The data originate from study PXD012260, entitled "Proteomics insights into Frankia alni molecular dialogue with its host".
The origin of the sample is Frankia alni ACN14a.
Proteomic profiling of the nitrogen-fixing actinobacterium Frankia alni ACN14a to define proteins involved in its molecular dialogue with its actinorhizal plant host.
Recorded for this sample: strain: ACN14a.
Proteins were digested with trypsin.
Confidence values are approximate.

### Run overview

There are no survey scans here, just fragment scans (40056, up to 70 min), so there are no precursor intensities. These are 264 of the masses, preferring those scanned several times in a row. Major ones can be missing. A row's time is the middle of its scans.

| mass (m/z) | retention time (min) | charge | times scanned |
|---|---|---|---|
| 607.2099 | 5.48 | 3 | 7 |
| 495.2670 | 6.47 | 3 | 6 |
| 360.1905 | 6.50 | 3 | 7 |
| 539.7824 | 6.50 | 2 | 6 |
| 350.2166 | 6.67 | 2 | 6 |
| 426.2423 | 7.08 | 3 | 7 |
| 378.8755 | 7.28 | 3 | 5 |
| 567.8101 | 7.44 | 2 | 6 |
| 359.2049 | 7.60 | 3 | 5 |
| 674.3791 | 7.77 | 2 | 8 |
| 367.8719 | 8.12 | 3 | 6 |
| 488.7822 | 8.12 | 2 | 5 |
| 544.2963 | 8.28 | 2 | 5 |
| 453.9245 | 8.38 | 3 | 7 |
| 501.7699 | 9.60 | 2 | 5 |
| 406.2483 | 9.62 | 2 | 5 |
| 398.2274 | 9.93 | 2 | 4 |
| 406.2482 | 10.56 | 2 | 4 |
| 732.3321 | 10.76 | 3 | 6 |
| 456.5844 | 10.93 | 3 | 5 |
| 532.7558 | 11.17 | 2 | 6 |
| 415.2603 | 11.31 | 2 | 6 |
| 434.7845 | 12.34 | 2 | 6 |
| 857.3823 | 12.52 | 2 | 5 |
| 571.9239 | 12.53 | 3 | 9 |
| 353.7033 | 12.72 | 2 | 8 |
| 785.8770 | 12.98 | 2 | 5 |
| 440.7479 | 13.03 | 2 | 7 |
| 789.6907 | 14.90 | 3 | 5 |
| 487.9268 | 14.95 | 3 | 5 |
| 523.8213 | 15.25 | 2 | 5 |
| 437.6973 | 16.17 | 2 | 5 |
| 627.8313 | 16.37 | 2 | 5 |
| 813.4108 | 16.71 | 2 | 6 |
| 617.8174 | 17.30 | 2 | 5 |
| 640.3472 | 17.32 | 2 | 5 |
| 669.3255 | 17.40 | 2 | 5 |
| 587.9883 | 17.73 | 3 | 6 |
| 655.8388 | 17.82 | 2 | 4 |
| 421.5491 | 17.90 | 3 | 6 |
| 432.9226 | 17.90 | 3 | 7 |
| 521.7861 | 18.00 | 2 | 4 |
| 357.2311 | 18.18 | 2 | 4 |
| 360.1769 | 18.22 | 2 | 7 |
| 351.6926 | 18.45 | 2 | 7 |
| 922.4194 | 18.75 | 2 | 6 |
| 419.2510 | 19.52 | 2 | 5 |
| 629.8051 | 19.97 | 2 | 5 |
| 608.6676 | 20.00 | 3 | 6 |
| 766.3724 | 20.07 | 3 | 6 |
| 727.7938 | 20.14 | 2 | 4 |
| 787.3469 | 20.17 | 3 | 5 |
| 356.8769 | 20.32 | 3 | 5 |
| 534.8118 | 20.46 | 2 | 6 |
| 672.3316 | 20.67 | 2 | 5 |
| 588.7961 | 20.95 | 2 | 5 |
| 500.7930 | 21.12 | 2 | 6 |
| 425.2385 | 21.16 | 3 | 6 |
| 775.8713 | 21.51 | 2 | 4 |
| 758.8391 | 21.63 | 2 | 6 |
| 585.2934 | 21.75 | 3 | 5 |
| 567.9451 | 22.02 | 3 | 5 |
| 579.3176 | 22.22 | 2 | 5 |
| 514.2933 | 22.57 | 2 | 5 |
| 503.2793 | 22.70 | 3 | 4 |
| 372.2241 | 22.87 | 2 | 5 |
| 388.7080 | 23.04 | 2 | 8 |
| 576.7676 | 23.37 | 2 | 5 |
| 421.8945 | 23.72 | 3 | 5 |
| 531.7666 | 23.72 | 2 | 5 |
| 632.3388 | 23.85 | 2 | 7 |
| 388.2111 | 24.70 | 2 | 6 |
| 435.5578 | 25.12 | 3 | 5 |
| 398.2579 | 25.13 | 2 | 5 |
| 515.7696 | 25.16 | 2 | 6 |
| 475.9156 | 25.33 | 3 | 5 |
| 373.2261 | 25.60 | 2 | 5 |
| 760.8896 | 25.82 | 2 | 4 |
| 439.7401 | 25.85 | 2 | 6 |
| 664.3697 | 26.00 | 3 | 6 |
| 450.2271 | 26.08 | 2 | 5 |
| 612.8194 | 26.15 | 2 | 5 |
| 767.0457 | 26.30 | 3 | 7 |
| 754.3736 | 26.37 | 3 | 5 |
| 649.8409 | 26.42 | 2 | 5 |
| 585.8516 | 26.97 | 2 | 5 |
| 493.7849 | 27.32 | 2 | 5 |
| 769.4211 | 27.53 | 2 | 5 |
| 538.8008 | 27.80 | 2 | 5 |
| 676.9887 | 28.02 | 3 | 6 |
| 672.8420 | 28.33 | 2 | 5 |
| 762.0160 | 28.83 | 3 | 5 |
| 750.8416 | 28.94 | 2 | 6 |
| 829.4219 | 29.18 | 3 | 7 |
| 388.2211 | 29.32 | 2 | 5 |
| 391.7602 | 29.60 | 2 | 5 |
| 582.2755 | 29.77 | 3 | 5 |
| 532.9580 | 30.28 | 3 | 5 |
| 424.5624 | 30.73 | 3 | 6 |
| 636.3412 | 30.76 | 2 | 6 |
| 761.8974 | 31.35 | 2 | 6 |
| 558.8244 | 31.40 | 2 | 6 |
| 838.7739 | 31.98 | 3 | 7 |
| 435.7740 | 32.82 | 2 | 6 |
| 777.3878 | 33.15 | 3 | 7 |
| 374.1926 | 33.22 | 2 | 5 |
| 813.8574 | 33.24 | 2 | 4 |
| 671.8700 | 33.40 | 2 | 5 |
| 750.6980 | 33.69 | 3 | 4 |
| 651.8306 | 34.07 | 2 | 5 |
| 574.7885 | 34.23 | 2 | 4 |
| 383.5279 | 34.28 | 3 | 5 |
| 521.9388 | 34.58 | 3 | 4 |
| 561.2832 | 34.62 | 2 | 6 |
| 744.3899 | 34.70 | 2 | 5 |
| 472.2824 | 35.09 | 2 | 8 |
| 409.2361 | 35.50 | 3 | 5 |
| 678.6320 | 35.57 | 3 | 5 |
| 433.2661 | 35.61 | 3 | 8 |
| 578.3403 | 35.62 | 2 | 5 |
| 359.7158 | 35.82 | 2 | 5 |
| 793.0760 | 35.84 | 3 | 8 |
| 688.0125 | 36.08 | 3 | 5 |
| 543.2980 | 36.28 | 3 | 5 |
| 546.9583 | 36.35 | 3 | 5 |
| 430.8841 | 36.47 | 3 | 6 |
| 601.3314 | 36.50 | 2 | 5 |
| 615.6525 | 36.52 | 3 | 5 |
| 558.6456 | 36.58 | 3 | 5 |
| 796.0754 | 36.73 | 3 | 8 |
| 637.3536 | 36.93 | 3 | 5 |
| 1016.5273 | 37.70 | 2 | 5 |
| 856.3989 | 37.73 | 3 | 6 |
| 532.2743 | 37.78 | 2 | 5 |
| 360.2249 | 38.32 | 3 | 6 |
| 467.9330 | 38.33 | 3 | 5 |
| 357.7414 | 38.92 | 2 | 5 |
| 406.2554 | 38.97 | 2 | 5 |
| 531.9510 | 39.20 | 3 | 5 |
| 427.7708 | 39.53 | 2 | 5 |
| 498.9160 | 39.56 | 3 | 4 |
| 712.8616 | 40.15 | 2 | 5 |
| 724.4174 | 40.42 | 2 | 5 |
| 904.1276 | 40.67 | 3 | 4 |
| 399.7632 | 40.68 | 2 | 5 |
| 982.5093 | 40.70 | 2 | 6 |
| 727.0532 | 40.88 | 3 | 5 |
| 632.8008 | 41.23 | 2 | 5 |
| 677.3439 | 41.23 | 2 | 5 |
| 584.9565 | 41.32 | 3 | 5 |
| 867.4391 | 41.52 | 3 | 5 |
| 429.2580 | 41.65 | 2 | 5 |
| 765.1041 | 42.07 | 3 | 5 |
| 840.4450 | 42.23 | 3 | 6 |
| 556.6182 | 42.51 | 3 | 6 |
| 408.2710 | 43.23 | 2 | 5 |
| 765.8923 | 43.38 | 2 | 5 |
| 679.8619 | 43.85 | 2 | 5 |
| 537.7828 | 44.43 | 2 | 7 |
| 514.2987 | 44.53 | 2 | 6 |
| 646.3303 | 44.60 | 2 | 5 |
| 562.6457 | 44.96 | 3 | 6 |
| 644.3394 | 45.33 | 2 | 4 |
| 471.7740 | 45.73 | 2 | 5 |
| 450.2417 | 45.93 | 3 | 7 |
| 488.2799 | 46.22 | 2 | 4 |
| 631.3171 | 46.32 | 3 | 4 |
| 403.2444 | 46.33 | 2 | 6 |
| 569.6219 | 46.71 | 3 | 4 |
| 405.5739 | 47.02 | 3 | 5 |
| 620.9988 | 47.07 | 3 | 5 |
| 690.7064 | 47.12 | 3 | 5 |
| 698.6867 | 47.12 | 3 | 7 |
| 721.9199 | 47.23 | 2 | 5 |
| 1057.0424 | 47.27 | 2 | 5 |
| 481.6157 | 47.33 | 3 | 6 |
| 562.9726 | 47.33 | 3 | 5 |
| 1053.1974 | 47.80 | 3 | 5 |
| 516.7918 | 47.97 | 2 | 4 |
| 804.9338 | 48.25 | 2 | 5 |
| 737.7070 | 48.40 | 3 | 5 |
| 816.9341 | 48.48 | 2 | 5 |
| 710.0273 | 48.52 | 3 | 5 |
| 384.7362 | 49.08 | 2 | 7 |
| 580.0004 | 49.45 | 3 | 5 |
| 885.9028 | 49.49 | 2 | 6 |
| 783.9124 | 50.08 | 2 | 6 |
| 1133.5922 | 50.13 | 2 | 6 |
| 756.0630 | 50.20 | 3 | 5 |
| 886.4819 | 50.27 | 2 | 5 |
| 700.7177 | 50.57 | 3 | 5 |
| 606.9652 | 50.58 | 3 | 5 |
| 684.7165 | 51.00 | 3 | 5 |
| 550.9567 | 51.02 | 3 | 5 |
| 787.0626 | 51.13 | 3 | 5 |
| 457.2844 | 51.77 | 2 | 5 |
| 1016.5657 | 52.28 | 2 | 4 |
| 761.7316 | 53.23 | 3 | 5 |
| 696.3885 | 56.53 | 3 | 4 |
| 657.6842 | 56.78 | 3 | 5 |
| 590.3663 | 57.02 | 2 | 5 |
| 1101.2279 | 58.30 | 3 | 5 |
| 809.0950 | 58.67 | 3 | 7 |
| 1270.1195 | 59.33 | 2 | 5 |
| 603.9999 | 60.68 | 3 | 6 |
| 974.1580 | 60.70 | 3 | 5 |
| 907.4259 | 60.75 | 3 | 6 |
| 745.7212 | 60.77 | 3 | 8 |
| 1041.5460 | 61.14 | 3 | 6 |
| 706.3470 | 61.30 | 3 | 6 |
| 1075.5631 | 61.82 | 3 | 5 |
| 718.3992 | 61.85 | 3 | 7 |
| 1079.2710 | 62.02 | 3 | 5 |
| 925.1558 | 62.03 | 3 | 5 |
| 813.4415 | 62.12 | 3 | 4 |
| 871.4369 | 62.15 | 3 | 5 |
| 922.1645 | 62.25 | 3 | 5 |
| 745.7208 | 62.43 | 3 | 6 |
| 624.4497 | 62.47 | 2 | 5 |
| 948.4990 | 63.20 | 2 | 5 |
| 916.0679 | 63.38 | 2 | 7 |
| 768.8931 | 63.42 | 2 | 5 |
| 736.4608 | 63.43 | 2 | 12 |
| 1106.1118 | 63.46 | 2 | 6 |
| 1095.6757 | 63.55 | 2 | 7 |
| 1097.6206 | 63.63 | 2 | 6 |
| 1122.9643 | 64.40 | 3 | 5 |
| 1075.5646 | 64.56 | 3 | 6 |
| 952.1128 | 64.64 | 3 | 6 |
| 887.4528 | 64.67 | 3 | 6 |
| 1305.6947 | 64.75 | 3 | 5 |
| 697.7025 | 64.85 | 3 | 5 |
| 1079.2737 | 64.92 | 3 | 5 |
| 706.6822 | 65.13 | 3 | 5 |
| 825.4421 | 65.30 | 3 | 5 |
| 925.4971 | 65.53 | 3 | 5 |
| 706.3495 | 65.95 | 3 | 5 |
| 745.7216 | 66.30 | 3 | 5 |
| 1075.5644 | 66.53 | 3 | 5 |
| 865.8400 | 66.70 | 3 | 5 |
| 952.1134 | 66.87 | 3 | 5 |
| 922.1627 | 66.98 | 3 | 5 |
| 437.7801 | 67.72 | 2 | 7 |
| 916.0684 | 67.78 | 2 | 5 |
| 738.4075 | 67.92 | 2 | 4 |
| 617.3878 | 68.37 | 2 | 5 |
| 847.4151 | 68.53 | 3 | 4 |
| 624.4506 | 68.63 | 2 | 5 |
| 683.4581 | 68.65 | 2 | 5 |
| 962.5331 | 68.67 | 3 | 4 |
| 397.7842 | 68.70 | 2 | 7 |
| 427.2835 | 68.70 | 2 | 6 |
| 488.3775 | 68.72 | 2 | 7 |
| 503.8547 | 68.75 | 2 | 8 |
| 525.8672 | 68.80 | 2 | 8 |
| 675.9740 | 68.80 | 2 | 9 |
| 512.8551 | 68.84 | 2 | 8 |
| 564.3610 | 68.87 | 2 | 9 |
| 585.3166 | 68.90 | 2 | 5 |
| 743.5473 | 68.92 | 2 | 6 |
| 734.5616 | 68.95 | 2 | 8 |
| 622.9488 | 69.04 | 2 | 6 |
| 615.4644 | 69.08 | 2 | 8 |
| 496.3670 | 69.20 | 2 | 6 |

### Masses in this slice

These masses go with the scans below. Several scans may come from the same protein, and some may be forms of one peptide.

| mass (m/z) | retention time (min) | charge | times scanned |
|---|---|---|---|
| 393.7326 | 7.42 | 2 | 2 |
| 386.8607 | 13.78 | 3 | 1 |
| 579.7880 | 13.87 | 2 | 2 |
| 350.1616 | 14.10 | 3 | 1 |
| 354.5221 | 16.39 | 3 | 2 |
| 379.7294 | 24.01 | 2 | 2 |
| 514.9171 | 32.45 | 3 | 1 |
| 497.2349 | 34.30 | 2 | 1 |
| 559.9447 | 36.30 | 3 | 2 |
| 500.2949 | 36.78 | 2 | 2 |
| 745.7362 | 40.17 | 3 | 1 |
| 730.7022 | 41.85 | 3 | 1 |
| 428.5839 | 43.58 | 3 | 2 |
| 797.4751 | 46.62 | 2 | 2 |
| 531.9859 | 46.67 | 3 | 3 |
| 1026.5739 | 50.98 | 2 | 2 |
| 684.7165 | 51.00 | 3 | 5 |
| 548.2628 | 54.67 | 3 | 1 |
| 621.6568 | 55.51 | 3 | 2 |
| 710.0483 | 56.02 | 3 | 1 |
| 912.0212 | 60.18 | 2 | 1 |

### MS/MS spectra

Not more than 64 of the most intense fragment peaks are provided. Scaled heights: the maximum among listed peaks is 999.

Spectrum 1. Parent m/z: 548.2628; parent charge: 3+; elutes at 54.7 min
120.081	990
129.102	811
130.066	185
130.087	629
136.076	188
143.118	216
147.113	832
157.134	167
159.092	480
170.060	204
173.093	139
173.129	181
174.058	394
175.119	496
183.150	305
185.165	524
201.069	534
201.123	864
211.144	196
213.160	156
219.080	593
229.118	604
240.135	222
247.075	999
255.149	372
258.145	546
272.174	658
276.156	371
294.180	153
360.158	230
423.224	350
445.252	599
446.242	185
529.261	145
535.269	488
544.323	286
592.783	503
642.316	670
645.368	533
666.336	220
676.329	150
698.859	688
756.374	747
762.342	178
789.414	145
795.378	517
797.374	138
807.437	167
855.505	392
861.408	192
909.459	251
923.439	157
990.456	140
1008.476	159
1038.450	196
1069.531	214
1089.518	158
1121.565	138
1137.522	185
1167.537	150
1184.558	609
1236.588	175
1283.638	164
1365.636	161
Assignments:
147.113 → y1 +K
276.156 → y2 +E
423.224 → y3 +F
807.437 → y6 +REV
1069.531 → y8 +FD
535.269 → y8 2+
1184.558 → y9 +D
592.783 → y9 2+
1283.638 → y10 +V
642.316 → y10 2+
698.859 → y11 2+ +L
756.374 → y12 2+ +D
247.075 → b2 +MD
360.158 → b3 +L
129.102 → y1-H2O
130.087 → y1-NH3
258.145 → y2-H2O
1167.537 → y9-NH3
219.080 → a2
185.165 → int. LV-CO
201.123 → int. DL-CO
213.160 → int. LV
229.118 → int. DL
120.081 → imm F
Putative IDs:
1. MDLVDFDREVFEK	99%
From: sulfate adenylyltransferase (cysN, Q0RNX8)

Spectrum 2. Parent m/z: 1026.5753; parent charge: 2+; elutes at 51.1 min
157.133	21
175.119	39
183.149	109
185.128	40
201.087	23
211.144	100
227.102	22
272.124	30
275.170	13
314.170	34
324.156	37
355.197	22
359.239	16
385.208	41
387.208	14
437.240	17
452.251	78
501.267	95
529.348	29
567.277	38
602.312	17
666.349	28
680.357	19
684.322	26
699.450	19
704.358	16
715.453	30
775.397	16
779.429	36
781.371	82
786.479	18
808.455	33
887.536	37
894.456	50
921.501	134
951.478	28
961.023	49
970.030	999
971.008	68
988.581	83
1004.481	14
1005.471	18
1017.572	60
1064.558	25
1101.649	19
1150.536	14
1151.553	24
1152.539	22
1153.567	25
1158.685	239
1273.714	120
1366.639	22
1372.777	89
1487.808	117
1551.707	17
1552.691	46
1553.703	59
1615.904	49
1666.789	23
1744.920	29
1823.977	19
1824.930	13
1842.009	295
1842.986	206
Assignments:
175.119 → y1 +R
359.239 → y3 +LA
529.348 → y5 +GL
715.453 → y7 +SV
786.479 → y8 +A
887.536 → y9 +T
988.581 → y10 +T
1101.649 → y11 +L
1158.685 → y12 +G
1273.714 → y13 +D
1372.777 → y14 +V
1487.808 → y15 +D
1615.904 → y16 +K
808.455 → y16 2+
1842.009 → y18 +PE
921.501 → y18 2+
970.030 → y19 2+ +P
211.144 → b2 +IP
437.240 → b4 +PE
680.357 → b6 +KD
779.429 → b7 +V
894.456 → b8 +D
951.478 → b9 +G
1064.558 → b10 +L
1823.977 → y18-H2O
961.023 → y19-H2O 2+
704.358 → b14-NH3 2+
183.149 → a2
1017.572 → p-H2O 2+
157.133 → int. LA-CO
185.128 → int. LA
227.102 → int. PE
272.124 → int. VDG
324.156 → int. PPE
355.197 → int. PEK
385.208 → int. VDGL
452.251 → int. PPEK
567.277 → int. PPEKD
666.349 → int. PPEKDV
684.322 → int. PEKDVD
Putative IDs:
1. IPPEKDVDGLTTASVGLLAR	99%
From: Bifunctional protein FolD 2 (folD2, Q0RI14)

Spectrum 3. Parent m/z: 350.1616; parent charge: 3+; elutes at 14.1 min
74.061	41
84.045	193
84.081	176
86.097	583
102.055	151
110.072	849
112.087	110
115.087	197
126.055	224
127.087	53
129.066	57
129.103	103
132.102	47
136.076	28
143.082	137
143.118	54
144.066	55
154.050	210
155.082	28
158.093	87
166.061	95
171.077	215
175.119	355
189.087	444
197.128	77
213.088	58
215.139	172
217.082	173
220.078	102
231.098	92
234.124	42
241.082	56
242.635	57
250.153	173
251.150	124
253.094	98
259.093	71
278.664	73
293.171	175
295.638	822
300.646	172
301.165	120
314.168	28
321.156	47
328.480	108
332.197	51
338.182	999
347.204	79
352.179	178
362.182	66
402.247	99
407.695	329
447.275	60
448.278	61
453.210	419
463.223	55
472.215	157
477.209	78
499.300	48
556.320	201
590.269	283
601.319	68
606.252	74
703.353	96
Assignments:
175.119 → y1 +R
338.182 → y2 +Y
453.210 → y3 +D
590.269 → y4 +H
295.638 → y4 2+
703.353 → y5 +L
352.179 → y5 2+
217.082 → b2 +SE
158.093 → y1-NH3
321.156 → y2-NH3
407.695 → y6-H2O 2+
472.215 → y7-H2O 2+
189.087 → a2
231.098 → int. EE-CO
241.082 → int. EE-H2O
251.150 → int. LH
253.094 → int. HD
259.093 → int. EE
84.045 → imm E-H2O
86.097 → imm L/I
102.055 → imm E
110.072 → imm H
112.087 → imm R-NH3
136.076 → imm Y
Putative IDs:
1. SEELHDYR	99%
From: sulfate adenylyltransferase (cysN, Q0RNX8)

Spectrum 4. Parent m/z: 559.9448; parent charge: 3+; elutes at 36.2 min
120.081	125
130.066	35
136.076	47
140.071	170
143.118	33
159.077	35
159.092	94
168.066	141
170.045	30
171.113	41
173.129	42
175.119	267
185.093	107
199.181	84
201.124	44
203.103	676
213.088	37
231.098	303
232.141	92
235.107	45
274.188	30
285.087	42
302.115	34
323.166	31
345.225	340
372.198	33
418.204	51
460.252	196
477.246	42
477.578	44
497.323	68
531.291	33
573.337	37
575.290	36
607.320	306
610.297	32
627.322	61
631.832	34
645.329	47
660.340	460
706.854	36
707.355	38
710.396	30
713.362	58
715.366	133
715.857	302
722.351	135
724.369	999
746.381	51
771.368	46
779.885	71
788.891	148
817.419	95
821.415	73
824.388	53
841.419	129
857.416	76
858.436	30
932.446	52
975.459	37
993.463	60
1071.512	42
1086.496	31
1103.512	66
Assignments:
175.119 → y1 +R
274.188 → y2 +V
345.225 → y3 +A
460.252 → y4 +D
607.320 → y5 +F
722.351 → y6 +D
821.415 → y7 +V
993.463 → y9 +GD
575.290 → y10 2+ +R
631.832 → y11 2+ +L
660.340 → y12 2+ +G
724.369 → y13 2+ +Q
788.891 → y14 2+ +E
231.098 → b2 +TE
857.416 → b8
1071.512 → b10 +VD
975.459 → y9-H2O
715.366 → y13-H2O 2+
715.857 → y13-NH3 2+
779.885 → y14-H2O 2+
213.088 → b2-H2O
203.103 → a2
143.118 → int. GL-CO
171.113 → int. GL
120.081 → imm F
Putative IDs:
1. TEQGLRGDVDFDAVR	99%
From: Bifunctional protein FolD 2 (folD2, Q0RI14)

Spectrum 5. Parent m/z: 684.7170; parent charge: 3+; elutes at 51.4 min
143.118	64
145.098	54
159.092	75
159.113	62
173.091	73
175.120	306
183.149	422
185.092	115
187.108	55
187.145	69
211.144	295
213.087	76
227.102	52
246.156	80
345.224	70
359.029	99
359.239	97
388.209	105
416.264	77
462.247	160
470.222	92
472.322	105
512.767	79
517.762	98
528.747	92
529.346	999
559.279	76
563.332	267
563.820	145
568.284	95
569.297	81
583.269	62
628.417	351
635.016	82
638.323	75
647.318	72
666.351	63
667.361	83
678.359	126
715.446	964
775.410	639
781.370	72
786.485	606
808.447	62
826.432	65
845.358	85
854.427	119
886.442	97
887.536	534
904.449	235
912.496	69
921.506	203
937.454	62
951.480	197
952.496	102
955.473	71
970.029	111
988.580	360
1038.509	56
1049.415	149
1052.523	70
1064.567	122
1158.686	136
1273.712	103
Same neutral mass as scan 2, in a different charge state and at about the same time. Shared peaks include that scan's y8, y9, y10, y12, y13, y16 2+, y18 2+ and y19 2+.
Assignments:
175.120 → y1 +R
246.156 → y2 +A
359.239 → y3 +L
472.322 → y4 +L
529.346 → y5 +G
628.417 → y6 +V
715.446 → y7 +S
786.485 → y8 +A
887.536 → y9 +T
988.580 → y10 +T
1158.686 → y12 +GL
1273.712 → y13 +D
808.447 → y16 2+ +KDV
921.506 → y18 2+ +PE
970.029 → y19 2+ +P
211.144 → b2 +IP
951.480 → b9
1064.567 → b10 +L
912.496 → y18-H2O 2+
183.149 → a2
145.098 → int. TA-CO
159.113 → int. SV-CO
173.091 → int. TA
187.108 → int. SV
227.102 → int. PE
470.222 → int. PEKD
569.297 → int. PEKDV
666.351 → int. PPEKDV
Putative IDs:
1. IPPEKDVDGLTTASVGLLAR	99%
From: Bifunctional protein FolD 2 (folD2, Q0RI14)
Probable co-eluting peptide: GTTHWFDM(ox)GVEPDFAAVR, charge 3, m/z 684.65; its peaks: y3 345.224, y4 416.264, y5 563.332, y6 678.359, y7 775.410, b7 845.358, y8 904.449, b9 1049.415

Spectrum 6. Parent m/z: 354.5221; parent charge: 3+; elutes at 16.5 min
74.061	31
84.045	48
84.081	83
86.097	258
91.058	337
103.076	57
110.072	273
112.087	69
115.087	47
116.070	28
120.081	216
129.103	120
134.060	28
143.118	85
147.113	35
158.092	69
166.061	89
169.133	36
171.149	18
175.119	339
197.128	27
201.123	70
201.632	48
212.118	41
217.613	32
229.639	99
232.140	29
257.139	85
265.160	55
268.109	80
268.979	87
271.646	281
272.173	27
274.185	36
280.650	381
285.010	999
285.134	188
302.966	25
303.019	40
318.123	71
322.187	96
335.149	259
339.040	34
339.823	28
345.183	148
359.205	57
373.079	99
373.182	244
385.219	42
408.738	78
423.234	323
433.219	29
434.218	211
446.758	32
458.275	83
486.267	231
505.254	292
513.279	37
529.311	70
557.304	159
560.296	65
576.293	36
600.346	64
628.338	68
Assignments:
175.119 → y1 +R
335.149 → y2 +C(cam)
434.218 → y3 +V
217.613 → y3 2+
505.254 → y4 +A
576.293 → y5 +A
373.182 → b3 +TRD
486.267 → b4 +L
557.304 → b5 +A
628.338 → b6 +A
158.092 → y1-NH3
318.123 → y2-NH3
74.061 → a1
458.275 → a4
529.311 → a5
600.346 → a6
385.219 → int. RDL
86.097 → imm L/I
112.087 → imm R-NH3
Putative IDs:
1. TRDLAAVC(cam)R	99%
From: Bifunctional protein FolD 2 (folD2, Q0RI14)

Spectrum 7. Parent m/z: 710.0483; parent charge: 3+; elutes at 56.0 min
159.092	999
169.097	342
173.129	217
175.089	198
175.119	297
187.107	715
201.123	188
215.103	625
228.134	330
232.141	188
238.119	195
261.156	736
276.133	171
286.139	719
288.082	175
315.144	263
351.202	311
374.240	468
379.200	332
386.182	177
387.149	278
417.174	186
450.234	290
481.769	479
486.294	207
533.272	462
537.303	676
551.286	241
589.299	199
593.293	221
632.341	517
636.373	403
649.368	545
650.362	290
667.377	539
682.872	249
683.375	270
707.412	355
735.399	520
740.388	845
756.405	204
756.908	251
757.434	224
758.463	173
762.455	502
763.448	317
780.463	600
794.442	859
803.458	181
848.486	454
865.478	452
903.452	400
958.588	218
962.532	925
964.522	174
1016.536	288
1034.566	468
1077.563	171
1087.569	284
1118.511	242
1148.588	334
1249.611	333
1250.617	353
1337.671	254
Assignments:
261.156 → y3 +GGK
374.240 → y4 +I
537.303 → y5 +Y
636.373 → y6 +V
707.412 → y7 +A
794.442 → y8 +S
865.478 → y9 +A
962.532 → y10 +P
481.769 → y10 2+
1077.563 → y11 +D
1249.611 → y13 +GD
667.377 → b7
780.463 → b8 +L
187.107 → y2-NH3
379.200 → b4-NH3
450.234 → b5-NH3
551.286 → b6-NH3
649.368 → b7-H2O
762.455 → b8-H2O
1148.588 → b12-H2O
169.097 → int. PA
173.129 → int. TV-CO
201.123 → int. TV
228.134 → int. IGG
288.082 → int. GDD
387.149 → int. VGDD
589.299 → int. PASAVY
1250.617 → y13 isotope
Putative IDs:
1. QPGLATVLVGDDPASAVYIGGK	99%
From: Bifunctional protein FolD 2 (folD2, Q0RI14)
Probable co-eluting peptide: DVAMVFQSYALYPHMTVR, charge 3, m/z 710.02; its peaks: y1 175.119, b2 215.103, b3 286.139, y6 740.388, y7 903.452, y8 1016.536, y9 1087.569, y11 1337.671

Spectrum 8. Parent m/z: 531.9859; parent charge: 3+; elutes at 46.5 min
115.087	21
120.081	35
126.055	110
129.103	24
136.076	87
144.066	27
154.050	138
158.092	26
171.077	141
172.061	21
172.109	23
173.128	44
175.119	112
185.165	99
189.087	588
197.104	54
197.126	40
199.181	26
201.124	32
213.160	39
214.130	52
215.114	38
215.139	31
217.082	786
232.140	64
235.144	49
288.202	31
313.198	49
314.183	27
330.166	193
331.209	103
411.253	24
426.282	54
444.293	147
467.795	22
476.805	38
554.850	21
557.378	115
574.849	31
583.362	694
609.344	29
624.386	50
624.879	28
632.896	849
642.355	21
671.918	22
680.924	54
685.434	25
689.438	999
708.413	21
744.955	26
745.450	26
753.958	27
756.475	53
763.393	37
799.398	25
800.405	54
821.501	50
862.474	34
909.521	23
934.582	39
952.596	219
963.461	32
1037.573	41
Assignments:
175.119 → y1 +R
232.140 → y2 +G
331.209 → y3 +V
444.293 → y4 +L
557.378 → y5 +L
685.434 → y6 +Q
756.475 → y7 +A
952.596 → y9 +PV
476.805 → y9 2+
554.850 → y10 2+ +R
583.362 → y11 2+ +G
632.896 → y12 2+ +V
689.438 → y13 2+ +L
753.958 → y14 2+ +E
217.082 → b2 +SE
330.166 → b3 +L
642.355 → b6 +VGR
909.521 → b9 +PVA
1037.573 → b10 +Q
158.092 → y1-NH3
214.130 → y2-H2O
215.114 → y2-NH3
313.198 → y3-H2O
314.183 → y3-NH3
426.282 → y4-H2O
574.849 → y11-NH3 2+
624.386 → y12-NH3 2+
680.924 → y13-NH3 2+
744.955 → y14-H2O 2+
745.450 → y14-NH3 2+
189.087 → a2
185.165 → int. LV-CO
213.160 → int. LV
Putative IDs:
1. SELVGRPVAQLLVGR	99%
From: Bifunctional protein FolD 2 (folD2, Q0RI14)

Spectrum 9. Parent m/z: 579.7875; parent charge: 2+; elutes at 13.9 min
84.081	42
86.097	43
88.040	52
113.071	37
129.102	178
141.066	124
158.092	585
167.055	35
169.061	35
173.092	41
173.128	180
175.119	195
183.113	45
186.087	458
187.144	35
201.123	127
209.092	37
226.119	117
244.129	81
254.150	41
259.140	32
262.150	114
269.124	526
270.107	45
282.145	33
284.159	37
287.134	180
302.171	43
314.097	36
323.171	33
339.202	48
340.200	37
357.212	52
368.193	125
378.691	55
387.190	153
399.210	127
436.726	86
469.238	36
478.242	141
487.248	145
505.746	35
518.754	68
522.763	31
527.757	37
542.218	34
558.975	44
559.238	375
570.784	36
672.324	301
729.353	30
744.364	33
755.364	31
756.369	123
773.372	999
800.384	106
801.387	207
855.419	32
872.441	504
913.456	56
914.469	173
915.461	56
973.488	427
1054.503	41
Assignments:
175.119 → y1 +R
262.150 → y2 +S
399.210 → y3 +H
559.238 → y4 +C(cam)
672.324 → y5 +I
773.372 → y6 +T
387.190 → y6 2+
872.441 → y7 +V
436.726 → y7 2+
973.488 → y8 +T
522.763 → y9 2+ +A
186.087 → b2 +NA
287.134 → b3 +T
487.248 → b5 +VT
542.218 → y4-NH3
755.364 → y6-H2O
855.419 → y7-NH3
478.242 → y8-H2O 2+
169.061 → b2-NH3
269.124 → b3-H2O
270.107 → b3-NH3
368.193 → b4-H2O
469.238 → b5-H2O
158.092 → a2
259.140 → a3
570.784 → p-H2O 2+
173.092 → int. AT
173.128 → int. TV-CO
183.113 → int. TV-H2O
201.123 → int. TV
284.159 → int. TVT-H2O
302.171 → int. TVT
86.097 → imm L/I
Putative IDs:
1. NATVTIC(cam)HSR	99%
From: Bifunctional protein FolD 2 (folD2, Q0RI14)

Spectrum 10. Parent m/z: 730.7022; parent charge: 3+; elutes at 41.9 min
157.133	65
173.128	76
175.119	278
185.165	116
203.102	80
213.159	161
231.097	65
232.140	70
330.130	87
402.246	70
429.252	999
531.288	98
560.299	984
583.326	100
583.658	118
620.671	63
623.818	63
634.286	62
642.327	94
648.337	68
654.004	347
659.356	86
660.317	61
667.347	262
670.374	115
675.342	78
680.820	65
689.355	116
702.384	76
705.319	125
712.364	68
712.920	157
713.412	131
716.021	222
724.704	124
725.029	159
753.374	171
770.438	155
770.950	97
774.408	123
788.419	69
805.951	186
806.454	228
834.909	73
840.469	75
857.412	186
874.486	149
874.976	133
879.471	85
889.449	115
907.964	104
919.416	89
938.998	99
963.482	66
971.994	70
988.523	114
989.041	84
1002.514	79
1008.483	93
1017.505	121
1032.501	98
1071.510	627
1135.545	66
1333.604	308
Compared with scan 4, this peptide measures about 512.27 Da heavier. Shared peaks include that scan's b2, b8, b10 and y1.
Assignments:
175.119 → y1 +R
232.140 → y2 +G
402.246 → y4 +VA
531.288 → y5 +E
429.252 → y8 2+ +AVR
560.299 → y10 2+ +FD
667.347 → y12 2+ +VD
753.374 → y14 2+ +GD
654.004 → y18 3+
231.097 → b2 +TE
857.412 → b8
1071.510 → b10 +VD
1333.604 → b12 +FD
840.469 → y8-NH3
907.964 → y17-NH3 2+
971.994 → y18-NH3 2+
203.102 → a2
724.704 → p-H2O 3+
725.029 → p-NH3 3+
Putative IDs:
1. TEQGLRGDVDFDAVREVAGR	90%
From: Bifunctional protein FolD 2 (folD2, Q0RI14)
Probable co-eluting peptide: VDDVLDVAGSDERA, charge 2, m/z 730.85; its peaks: b3 330.130, y7 705.319, y9 919.416, y10 1032.501

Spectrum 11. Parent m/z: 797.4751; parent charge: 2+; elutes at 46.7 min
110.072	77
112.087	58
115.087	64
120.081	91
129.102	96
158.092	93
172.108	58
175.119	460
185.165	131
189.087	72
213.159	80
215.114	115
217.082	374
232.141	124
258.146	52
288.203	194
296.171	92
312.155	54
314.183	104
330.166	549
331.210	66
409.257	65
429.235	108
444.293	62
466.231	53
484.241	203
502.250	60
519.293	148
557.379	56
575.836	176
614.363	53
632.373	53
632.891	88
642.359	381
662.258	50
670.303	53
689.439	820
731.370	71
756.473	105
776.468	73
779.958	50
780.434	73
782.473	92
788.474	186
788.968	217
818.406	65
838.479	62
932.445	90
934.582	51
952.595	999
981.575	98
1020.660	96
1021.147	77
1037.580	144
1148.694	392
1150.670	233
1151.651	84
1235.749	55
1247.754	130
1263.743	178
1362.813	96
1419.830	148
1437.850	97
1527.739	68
The same neutral mass as scan 8, at another charge and at about the same time. The peaks in common include scan 8's y2, y3, y4, y5, y7, y9, y12 2+ and y13 2+.
Assignments:
175.119 → y1 +R
232.141 → y2 +G
331.210 → y3 +V
444.293 → y4 +L
557.379 → y5 +L
756.473 → y7 +AQ
952.595 → y9 +PV
632.891 → y12 2+ +VGR
689.439 → y13 2+ +L
217.082 → b2 +SE
330.166 → b3 +L
429.235 → b4 +V
642.359 → b6 +GR
838.479 → b8 +PV
1037.580 → b10 +AQ
519.293 → b10 2+
1150.670 → b11 +L
575.836 → b11 2+
1263.743 → b12 +L
632.373 → b12 2+
1362.813 → b13 +V
1419.830 → b14 +G
158.092 → y1-NH3
215.114 → y2-NH3
314.183 → y3-NH3
1148.694 → y11-NH3
1247.754 → y12-NH3
312.155 → b3-H2O
189.087 → a2
614.363 → a6
1235.749 → a12
788.474 → p-H2O 2+
788.968 → p-NH3 2+
185.165 → int. LV-CO
213.159 → int. LV
112.087 → imm R-NH3
Putative IDs:
1. SELVGRPVAQLLVGR	99%
From: Bifunctional protein FolD 2 (folD2, Q0RI14)

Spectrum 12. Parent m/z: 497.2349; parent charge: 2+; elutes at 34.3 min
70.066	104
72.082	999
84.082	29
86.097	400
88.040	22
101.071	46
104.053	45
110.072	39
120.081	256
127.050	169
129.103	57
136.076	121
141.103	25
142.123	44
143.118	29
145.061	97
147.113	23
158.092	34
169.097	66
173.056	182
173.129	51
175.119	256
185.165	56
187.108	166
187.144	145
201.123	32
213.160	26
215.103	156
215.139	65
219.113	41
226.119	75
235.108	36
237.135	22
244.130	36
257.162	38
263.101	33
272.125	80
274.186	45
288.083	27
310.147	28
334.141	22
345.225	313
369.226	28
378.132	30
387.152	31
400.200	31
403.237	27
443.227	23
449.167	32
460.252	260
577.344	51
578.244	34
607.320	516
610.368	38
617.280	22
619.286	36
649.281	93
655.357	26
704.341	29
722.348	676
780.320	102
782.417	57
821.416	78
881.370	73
Against scan 4, this peptide measures about 684.36 Da lighter. Shared peaks include that scan's y1, y2, y3, y4, y5, y6 and y7. Shifted by that mass: that scan's b8 to 173.056 (b2 here), b10 to 387.152 (b4 here).
Assignments:
175.119 → y1 +R
274.186 → y2 +V
345.225 → y3 +A
460.252 → y4 +D
607.320 → y5 +F
722.348 → y6 +D
821.416 → y7 +V
173.056 → b2 +GD
272.125 → b3 +V
387.152 → b4 +D
158.092 → y1-NH3
257.162 → y2-NH3
443.227 → y4-NH3
704.341 → y6-H2O
145.061 → a2
244.130 → a3
187.108 → int. DV-CO
215.103 → int. DV
235.108 → int. DF-CO
263.101 → int. DF
334.141 → int. FDA
378.132 → int. DFD
449.167 → int. DFDA
72.082 → imm V
88.040 → imm D
120.081 → imm F
Putative IDs:
1. GDVDFDAVR	99%
From: Bifunctional protein FolD 2 (folD2, Q0RI14)

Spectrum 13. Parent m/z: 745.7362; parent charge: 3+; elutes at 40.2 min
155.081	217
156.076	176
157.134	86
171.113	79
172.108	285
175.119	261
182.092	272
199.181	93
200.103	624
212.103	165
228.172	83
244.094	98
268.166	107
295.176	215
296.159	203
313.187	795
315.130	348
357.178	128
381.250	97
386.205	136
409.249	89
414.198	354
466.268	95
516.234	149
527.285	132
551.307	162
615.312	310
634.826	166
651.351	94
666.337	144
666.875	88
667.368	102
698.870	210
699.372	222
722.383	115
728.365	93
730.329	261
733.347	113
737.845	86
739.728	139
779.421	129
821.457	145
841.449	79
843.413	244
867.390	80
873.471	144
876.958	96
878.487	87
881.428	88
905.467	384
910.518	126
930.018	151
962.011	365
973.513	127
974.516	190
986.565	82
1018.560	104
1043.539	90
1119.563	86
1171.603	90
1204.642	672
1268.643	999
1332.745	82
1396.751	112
Assignments:
175.119 → y1 +R
516.234 → y4 +GM(ox)H
615.312 → y5 +V
730.329 → y6 +D
843.413 → y7 +I
1043.539 → y9 +TV
1171.603 → y11 +GA
1268.643 → y12 +P
634.826 → y12 2+
1396.751 → y13 +K
698.870 → y13 2+
841.449 → y16 2+ +DAV
876.958 → y17 2+ +A
905.467 → y18 2+ +G
962.011 → y19 2+ +I
1018.560 → y20 2+ +I
200.103 → b2 +QA
313.187 → b3 +I
551.307 → y5-CH4SO
666.337 → y6-CH4SO
779.421 → y7-CH4SO
878.487 → y8-CH4SO
1204.642 → y12-CH4SO
1332.745 → y13-CH4SO
666.875 → y13-CH4SO 2+
873.471 → y18-CH4SO 2+
930.018 → y19-CH4SO 2+
182.092 → b2-H2O
295.176 → b3-H2O
296.159 → b3-NH3
409.249 → b4-NH3
466.268 → b5-NH3
651.351 → b7-H2O
722.383 → b8-H2O
821.457 → b9-H2O
172.108 → a2
739.728 → p-H2O 3+
155.081 → int. PG
171.113 → int. IG
228.172 → int. VK
244.094 → int. GAD
315.130 → int. GADA
357.178 → int. IGAD
699.372 → y13 2+ isotope
Putative IDs:
1. QAIIGADAVKPGATVIDVGM(ox)HR	99%
From: Bifunctional protein FolD 2 (folD2, Q0RI14)

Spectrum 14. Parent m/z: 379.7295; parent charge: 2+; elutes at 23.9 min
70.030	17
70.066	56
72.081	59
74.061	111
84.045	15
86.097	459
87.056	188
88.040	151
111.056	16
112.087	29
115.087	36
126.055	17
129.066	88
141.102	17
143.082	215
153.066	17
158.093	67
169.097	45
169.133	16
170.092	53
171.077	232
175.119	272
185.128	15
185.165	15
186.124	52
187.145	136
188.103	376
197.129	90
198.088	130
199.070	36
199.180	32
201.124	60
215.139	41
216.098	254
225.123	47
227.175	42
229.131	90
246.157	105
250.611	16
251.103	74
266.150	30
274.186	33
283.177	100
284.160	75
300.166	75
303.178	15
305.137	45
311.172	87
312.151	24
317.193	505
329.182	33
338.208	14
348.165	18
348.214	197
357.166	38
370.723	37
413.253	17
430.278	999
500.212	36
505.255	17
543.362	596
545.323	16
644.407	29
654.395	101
Assignments:
175.119 → y1 +R
246.157 → y2 +A
317.193 → y3 +A
430.278 → y4 +L
543.362 → y5 +L
644.407 → y6 +T
216.098 → b2 +NT
329.182 → b3 +L
158.093 → y1-NH3
229.131 → y2-NH3
300.166 → y3-NH3
413.253 → y4-NH3
198.088 → b2-H2O
199.070 → b2-NH3
311.172 → b3-H2O
87.056 → a1
188.103 → a2
370.723 → p-H2O 2+
115.087 → int. AA-CO
143.082 → int. AA
185.128 → int. LA
187.145 → int. TL-CO
197.129 → int. TL-H2O
199.180 → int. LL-CO
215.139 → int. TL
227.175 → int. LL
74.061 → imm T
86.097 → imm L/I
112.087 → imm R-NH3
Putative IDs:
1. NTLLAAR	99%
From: Bifunctional protein FolD 2 (folD2, Q0RI14)

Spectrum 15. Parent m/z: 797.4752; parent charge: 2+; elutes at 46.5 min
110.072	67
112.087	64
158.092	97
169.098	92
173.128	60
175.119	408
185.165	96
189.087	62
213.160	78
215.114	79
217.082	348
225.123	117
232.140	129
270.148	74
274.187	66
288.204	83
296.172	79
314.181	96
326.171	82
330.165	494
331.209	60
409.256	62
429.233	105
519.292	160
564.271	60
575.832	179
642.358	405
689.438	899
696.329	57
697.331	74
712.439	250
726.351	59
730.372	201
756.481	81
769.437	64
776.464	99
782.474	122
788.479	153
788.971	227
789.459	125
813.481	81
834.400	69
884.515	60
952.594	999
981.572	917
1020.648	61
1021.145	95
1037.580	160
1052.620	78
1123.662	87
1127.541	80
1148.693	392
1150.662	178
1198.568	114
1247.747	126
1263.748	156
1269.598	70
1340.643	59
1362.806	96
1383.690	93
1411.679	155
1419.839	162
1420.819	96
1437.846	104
The same neutral mass as scan 8, in a different charge state and at about the same time. Recurring here: that scan's b6, b10, y1, y2, y3, y7, y9 and y13 2+.
Assignments:
175.119 → y1 +R
232.140 → y2 +G
331.209 → y3 +V
756.481 → y7
952.594 → y9 +PV
689.438 → y13 2+
217.082 → b2 +SE
330.165 → b3 +L
429.233 → b4 +V
642.358 → b6 +GR
1037.580 → b10
519.292 → b10 2+
1150.662 → b11 +L
575.832 → b11 2+
1263.748 → b12 +L
1362.806 → b13 +V
1419.839 → b14 +G
158.092 → y1-NH3
215.114 → y2-NH3
314.181 → y3-NH3
1148.693 → y11-NH3
1247.747 → y12-NH3
189.087 → a2
788.479 → p-H2O 2+
788.971 → p-NH3 2+
185.165 → int. LV-CO
213.160 → int. LV
112.087 → imm R-NH3
Putative IDs:
1. SELVGRPVAQLLVGR	99%
From: Bifunctional protein FolD 2 (folD2, Q0RI14)

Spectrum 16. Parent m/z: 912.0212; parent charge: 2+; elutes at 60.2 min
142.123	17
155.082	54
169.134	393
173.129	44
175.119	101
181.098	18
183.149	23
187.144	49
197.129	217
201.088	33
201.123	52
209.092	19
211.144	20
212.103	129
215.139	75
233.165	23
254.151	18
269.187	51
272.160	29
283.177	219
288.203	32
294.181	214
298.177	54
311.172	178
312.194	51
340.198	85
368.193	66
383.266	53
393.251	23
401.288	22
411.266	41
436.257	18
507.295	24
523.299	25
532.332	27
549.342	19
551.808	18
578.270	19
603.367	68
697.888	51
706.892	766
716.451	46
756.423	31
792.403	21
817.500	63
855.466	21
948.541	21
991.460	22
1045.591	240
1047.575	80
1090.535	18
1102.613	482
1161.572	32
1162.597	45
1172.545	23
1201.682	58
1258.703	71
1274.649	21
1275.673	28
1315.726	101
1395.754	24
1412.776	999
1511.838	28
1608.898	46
Assignments:
175.119 → y1 +R
288.203 → y2 +L
401.288 → y3 +L
532.332 → y4 +M
603.367 → y5 +A
716.451 → y6 +I
817.500 → y7 +T
948.541 → y8 +M
1045.591 → y9 +P
523.299 → y9 2+
1102.613 → y10 +G
551.808 → y10 2+
1201.682 → y11 +V
1258.703 → y12 +G
1315.726 → y13 +G
1412.776 → y14 +P
706.892 → y14 2+
1511.838 → y15 +V
756.423 → y15 2+
1608.898 → y16 +P
215.139 → b2 +LT
312.194 → b3 +P
1395.754 → y14-NH3
697.888 → y14-H2O 2+
197.129 → b2-H2O
294.181 → b3-H2O
393.251 → b4-H2O
187.144 → a2
155.082 → int. PG
212.103 → int. PGG
254.151 → int. VPG
298.177 → int. TPV
311.172 → int. VPGG
368.193 → int. PGGVG
507.295 → int. PVPGGV
Putative IDs:
1. LTPVPGGVGPMTIAMLLR	99%
From: Bifunctional protein FolD 2 (folD2, Q0RI14)

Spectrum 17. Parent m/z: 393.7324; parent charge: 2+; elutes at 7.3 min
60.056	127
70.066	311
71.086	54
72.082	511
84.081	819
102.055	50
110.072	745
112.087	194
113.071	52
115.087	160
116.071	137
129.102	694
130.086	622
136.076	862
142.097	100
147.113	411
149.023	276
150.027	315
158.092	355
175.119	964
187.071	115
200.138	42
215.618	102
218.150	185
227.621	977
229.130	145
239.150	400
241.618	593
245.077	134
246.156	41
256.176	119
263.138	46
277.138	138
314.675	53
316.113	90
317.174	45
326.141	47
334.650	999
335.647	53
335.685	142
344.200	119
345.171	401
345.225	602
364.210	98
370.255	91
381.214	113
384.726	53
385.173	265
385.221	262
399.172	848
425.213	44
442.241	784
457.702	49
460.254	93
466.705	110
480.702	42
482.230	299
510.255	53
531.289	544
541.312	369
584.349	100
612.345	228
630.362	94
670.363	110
Assignments:
175.119 → y1 +R
246.156 → y2 +A
345.225 → y3 +V
460.254 → y4 +D
531.289 → y5 +A
344.200 → y6 2+ +R
256.176 → b2 +VR
442.241 → b4 +AD
541.312 → b5 +V
612.345 → b6 +A
158.092 → y1-NH3
229.130 → y2-NH3
670.363 → y6-NH3
335.685 → y6-NH3 2+
239.150 → b2-NH3
425.213 → b4-NH3
584.349 → a6
384.726 → p-H2O 2+
385.221 → p-NH3 2+
72.082 → imm V
112.087 → imm R-NH3
Putative IDs:
1. VRADVAR	99%
From: Bifunctional protein FolD 2 (folD2, Q0RI14)
Probable co-eluting peptide: RMGHADEYAK, charge 3, m/z 393.19; its peaks: y1 147.113, y2 218.150, b3 345.171, y3 381.214, b4 482.230, y4 510.255

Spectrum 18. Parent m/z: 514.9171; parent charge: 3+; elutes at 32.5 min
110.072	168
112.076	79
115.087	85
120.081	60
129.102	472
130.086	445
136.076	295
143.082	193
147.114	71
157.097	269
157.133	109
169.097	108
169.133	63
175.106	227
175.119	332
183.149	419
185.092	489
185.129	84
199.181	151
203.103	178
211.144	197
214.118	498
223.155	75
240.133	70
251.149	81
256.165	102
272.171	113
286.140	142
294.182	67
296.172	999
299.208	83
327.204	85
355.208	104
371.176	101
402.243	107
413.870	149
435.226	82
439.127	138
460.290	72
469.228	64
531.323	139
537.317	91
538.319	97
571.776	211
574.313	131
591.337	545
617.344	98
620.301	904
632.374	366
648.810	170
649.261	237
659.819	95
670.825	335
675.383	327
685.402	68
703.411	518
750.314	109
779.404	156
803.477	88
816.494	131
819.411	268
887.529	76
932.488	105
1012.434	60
Assignments:
175.119 → y1 +R
591.337 → y4 +PYR
296.172 → y4 2+
571.776 → y8 2+
620.301 → y9 2+ +P
413.870 → y9 3+
670.825 → y10 2+ +T
203.103 → b2 +TT
574.313 → y4-NH3
1012.434 → y7-NH3
185.092 → b2-H2O
286.140 → b3-H2O
175.106 → a2
371.176 → int. PLC(cam)
439.127 → int. C(cam)YD
649.261 → int. PLC(cam)YD
136.076 → imm Y
Putative IDs:
1. TTTPLC(cam)YDPYRR	90%
From: sulfate adenylyltransferase (cysN, Q0RNX8)
Probable co-eluting peptide: AAALATATALR, charge 2, m/z 515.31; its peaks: b2 143.082, b3 214.118, b4 327.204, y4 460.290, y5 531.323, y6 632.374, y7 703.411, y8 816.494, y9 887.529

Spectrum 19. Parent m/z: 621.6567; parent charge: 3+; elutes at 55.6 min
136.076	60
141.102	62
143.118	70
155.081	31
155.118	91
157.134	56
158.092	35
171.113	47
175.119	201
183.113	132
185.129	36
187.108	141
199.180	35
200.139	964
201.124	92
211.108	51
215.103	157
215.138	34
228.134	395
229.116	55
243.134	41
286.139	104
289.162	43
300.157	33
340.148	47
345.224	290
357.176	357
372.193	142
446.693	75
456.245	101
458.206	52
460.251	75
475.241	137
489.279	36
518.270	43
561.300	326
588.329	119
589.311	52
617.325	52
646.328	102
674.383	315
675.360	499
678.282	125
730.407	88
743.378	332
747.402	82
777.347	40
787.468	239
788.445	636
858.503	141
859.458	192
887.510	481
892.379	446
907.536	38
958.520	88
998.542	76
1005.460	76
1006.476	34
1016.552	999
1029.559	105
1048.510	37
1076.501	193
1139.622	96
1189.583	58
Assignments:
175.119 → y1 +R
345.224 → y3 +GL
460.251 → y4 +D
561.300 → y5 +T
674.383 → y6 +L
787.468 → y7 +L
858.503 → y8 +A
678.282 → b6
777.347 → b7 +V
892.379 → b8 +D
446.693 → b8 2+
1005.460 → b9 +L
1076.501 → b10 +A
1189.583 → b11 +L
158.092 → y1-NH3
1048.510 → a10
286.139 → int. DGL
300.157 → int. DLA
136.076 → imm Y
Putative IDs:
1. ERGDGYVDLALLTDGLR	99%
From: sulfate adenylyltransferase (cysN, Q0RNX8)

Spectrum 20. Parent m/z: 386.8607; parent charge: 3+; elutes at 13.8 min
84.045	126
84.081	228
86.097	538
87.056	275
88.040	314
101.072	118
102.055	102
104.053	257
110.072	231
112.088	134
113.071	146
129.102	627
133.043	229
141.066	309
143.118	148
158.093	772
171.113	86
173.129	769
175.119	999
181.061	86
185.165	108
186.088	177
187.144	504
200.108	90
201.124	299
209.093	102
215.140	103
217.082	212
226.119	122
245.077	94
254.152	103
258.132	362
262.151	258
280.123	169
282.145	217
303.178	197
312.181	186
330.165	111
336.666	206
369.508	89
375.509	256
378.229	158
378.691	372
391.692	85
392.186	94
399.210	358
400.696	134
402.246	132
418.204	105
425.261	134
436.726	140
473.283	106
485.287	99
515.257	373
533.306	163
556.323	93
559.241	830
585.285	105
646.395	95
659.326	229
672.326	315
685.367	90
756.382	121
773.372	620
Same neutral mass as scan 9, at another charge and at about the same time. Shared peaks include scan 9's b2, y1, y2, y3, y4, y5, y6 and y7 2+.
Assignments:
175.119 → y1 +R
262.151 → y2 +S
399.210 → y3 +H
200.108 → y3 2+
559.241 → y4 +C(cam)
280.123 → y4 2+
672.326 → y5 +I
336.666 → y5 2+
773.372 → y6 +T
436.726 → y7 2+ +V
186.088 → b2 +NA
87.056 → a1
158.093 → a2
86.097 → imm L/I
110.072 → imm H
112.088 → imm R-NH3
133.043 → imm C(cam)
Putative IDs:
1. NATVTIC(cam)HSR	99%
From: Bifunctional protein FolD 2 (folD2, Q0RI14)

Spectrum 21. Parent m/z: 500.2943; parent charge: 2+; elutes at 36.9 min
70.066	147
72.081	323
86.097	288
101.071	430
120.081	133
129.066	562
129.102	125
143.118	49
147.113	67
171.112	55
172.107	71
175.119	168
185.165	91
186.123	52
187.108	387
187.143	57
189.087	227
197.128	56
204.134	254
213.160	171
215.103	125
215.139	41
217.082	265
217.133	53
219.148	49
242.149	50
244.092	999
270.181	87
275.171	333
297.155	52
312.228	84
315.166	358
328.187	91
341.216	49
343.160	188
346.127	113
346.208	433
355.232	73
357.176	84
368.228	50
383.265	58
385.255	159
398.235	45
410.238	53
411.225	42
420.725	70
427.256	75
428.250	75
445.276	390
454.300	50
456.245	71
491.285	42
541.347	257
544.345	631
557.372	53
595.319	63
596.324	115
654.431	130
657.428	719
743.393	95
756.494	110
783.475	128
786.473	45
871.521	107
Assignments:
147.113 → y1 +K
204.134 → y2 +G
275.171 → y3 +A
346.208 → y4 +A
445.276 → y5 +V
544.345 → y6 +V
657.428 → y7 +L
756.494 → y8 +V
871.521 → y9 +D
129.066 → b2 +GA
244.092 → b3 +D
343.160 → b4 +V
456.245 → b5 +L
129.102 → y1-H2O
186.123 → y2-H2O
187.108 → y2-NH3
428.250 → y5-NH3
427.256 → y9-H2O 2+
101.071 → a2
315.166 → a4
491.285 → p-H2O 2+
143.118 → int. VA-CO
171.112 → int. VA
185.165 → int. VL-CO
213.160 → int. VL
215.103 → int. DV
242.149 → int. VAA
270.181 → int. VVA
312.228 → int. VLV
328.187 → int. DVL
341.216 → int. VVAA
383.265 → int. LVVA
72.081 → imm V
86.097 → imm L/I
Putative IDs:
1. GADVLVVAAGK	99%
From: Bifunctional protein FolD 2 (folD2, Q0RI14)

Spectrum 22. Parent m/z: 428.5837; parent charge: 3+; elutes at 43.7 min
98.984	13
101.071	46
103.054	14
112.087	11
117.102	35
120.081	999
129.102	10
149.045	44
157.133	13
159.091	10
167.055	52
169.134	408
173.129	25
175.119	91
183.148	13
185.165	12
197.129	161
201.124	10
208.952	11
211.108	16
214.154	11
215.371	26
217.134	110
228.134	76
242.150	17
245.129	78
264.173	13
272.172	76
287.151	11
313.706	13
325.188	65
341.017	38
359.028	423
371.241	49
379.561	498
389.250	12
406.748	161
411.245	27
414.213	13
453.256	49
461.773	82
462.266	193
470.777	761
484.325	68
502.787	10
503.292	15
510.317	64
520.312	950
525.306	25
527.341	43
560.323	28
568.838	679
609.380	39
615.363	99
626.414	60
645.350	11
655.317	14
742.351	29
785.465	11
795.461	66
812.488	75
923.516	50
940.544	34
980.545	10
Assignments:
175.119 → y1 +R
272.172 → y2 +P
527.341 → y4 +VR
264.173 → y4 2+
626.414 → y5 +V
313.706 → y5 2+
812.488 → y6 +W
406.748 → y6 2+
940.544 → y7 +Q
470.777 → y7 2+
520.312 → y8 2+ +V
568.838 → y9 2+ +P
379.561 → y9 3+
245.129 → b2 +FP
411.245 → y3-NH3
510.317 → y4-NH3
609.380 → y5-NH3
795.461 → y6-NH3
923.516 → y7-NH3
462.266 → y7-NH3 2+
560.323 → y9-NH3 2+
217.134 → a2
169.134 → int. PV-CO
197.129 → int. PV
228.134 → int. VQ
325.188 → int. PVQ
414.213 → int. VQW
101.071 → imm Q
112.087 → imm R-NH3
120.081 → imm F
159.091 → imm W
Putative IDs:
1. FPVQWVVRPR	99%
From: sulfate adenylyltransferase (cysN, Q0RNX8)

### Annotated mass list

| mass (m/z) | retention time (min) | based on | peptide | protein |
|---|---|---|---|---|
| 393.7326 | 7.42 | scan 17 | VRADVAR | folD2 |
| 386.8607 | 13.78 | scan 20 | NATVTIC(cam)HSR | folD2 |
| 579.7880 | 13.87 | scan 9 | NATVTIC(cam)HSR | folD2 |
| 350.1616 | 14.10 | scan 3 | SEELHDYR | cysN |
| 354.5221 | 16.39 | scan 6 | TRDLAAVC(cam)R | folD2 |
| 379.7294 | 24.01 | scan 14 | NTLLAAR | folD2 |
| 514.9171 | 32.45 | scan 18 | TTTPLC(cam)YDPYRR | cysN |
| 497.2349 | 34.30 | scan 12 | GDVDFDAVR | folD2 |
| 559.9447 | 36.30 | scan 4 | TEQGLRGDVDFDAVR | folD2 |
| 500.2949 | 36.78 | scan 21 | GADVLVVAAGK | folD2 |
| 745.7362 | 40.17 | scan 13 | QAIIGADAVKPGATVIDVGM(ox)HR | folD2 |
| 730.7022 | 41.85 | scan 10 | TEQGLRGDVDFDAVREVAGR | folD2 |
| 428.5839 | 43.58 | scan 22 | FPVQWVVRPR | cysN |
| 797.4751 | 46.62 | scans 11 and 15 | SELVGRPVAQLLVGR | folD2 |
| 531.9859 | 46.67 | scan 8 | SELVGRPVAQLLVGR | folD2 |
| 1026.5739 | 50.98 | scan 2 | IPPEKDVDGLTTASVGLLAR | folD2 |
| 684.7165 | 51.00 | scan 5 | IPPEKDVDGLTTASVGLLAR | folD2 |
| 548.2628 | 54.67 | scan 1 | MDLVDFDREVFEK | cysN |
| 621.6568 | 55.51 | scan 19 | ERGDGYVDLALLTDGLR | cysN |
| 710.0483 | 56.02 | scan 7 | QPGLATVLVGDDPASAVYIGGK | folD2 |
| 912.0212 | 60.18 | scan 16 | LTPVPGGVGPMTIAMLLR | folD2 |

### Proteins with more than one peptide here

- Scans 1, 3, 18, 19 and 22: 5 peptides of sulfate adenylyltransferase (cysN, Q0RNX8). These scans cover residues 45-61, 145-157, 222-239 and 379-390 of its 414 residues.
- Scans 2, 4, 5, 6, 7, 8, 9, 10, 11, 12, 13, 14, 15, 16, 17, 20 and 21: 13 peptides of Bifunctional protein FolD 2 (folD2, Q0RI14). These scans cover residues 15-21, 33-54, 114-133 and 168-279 of its 288 residues.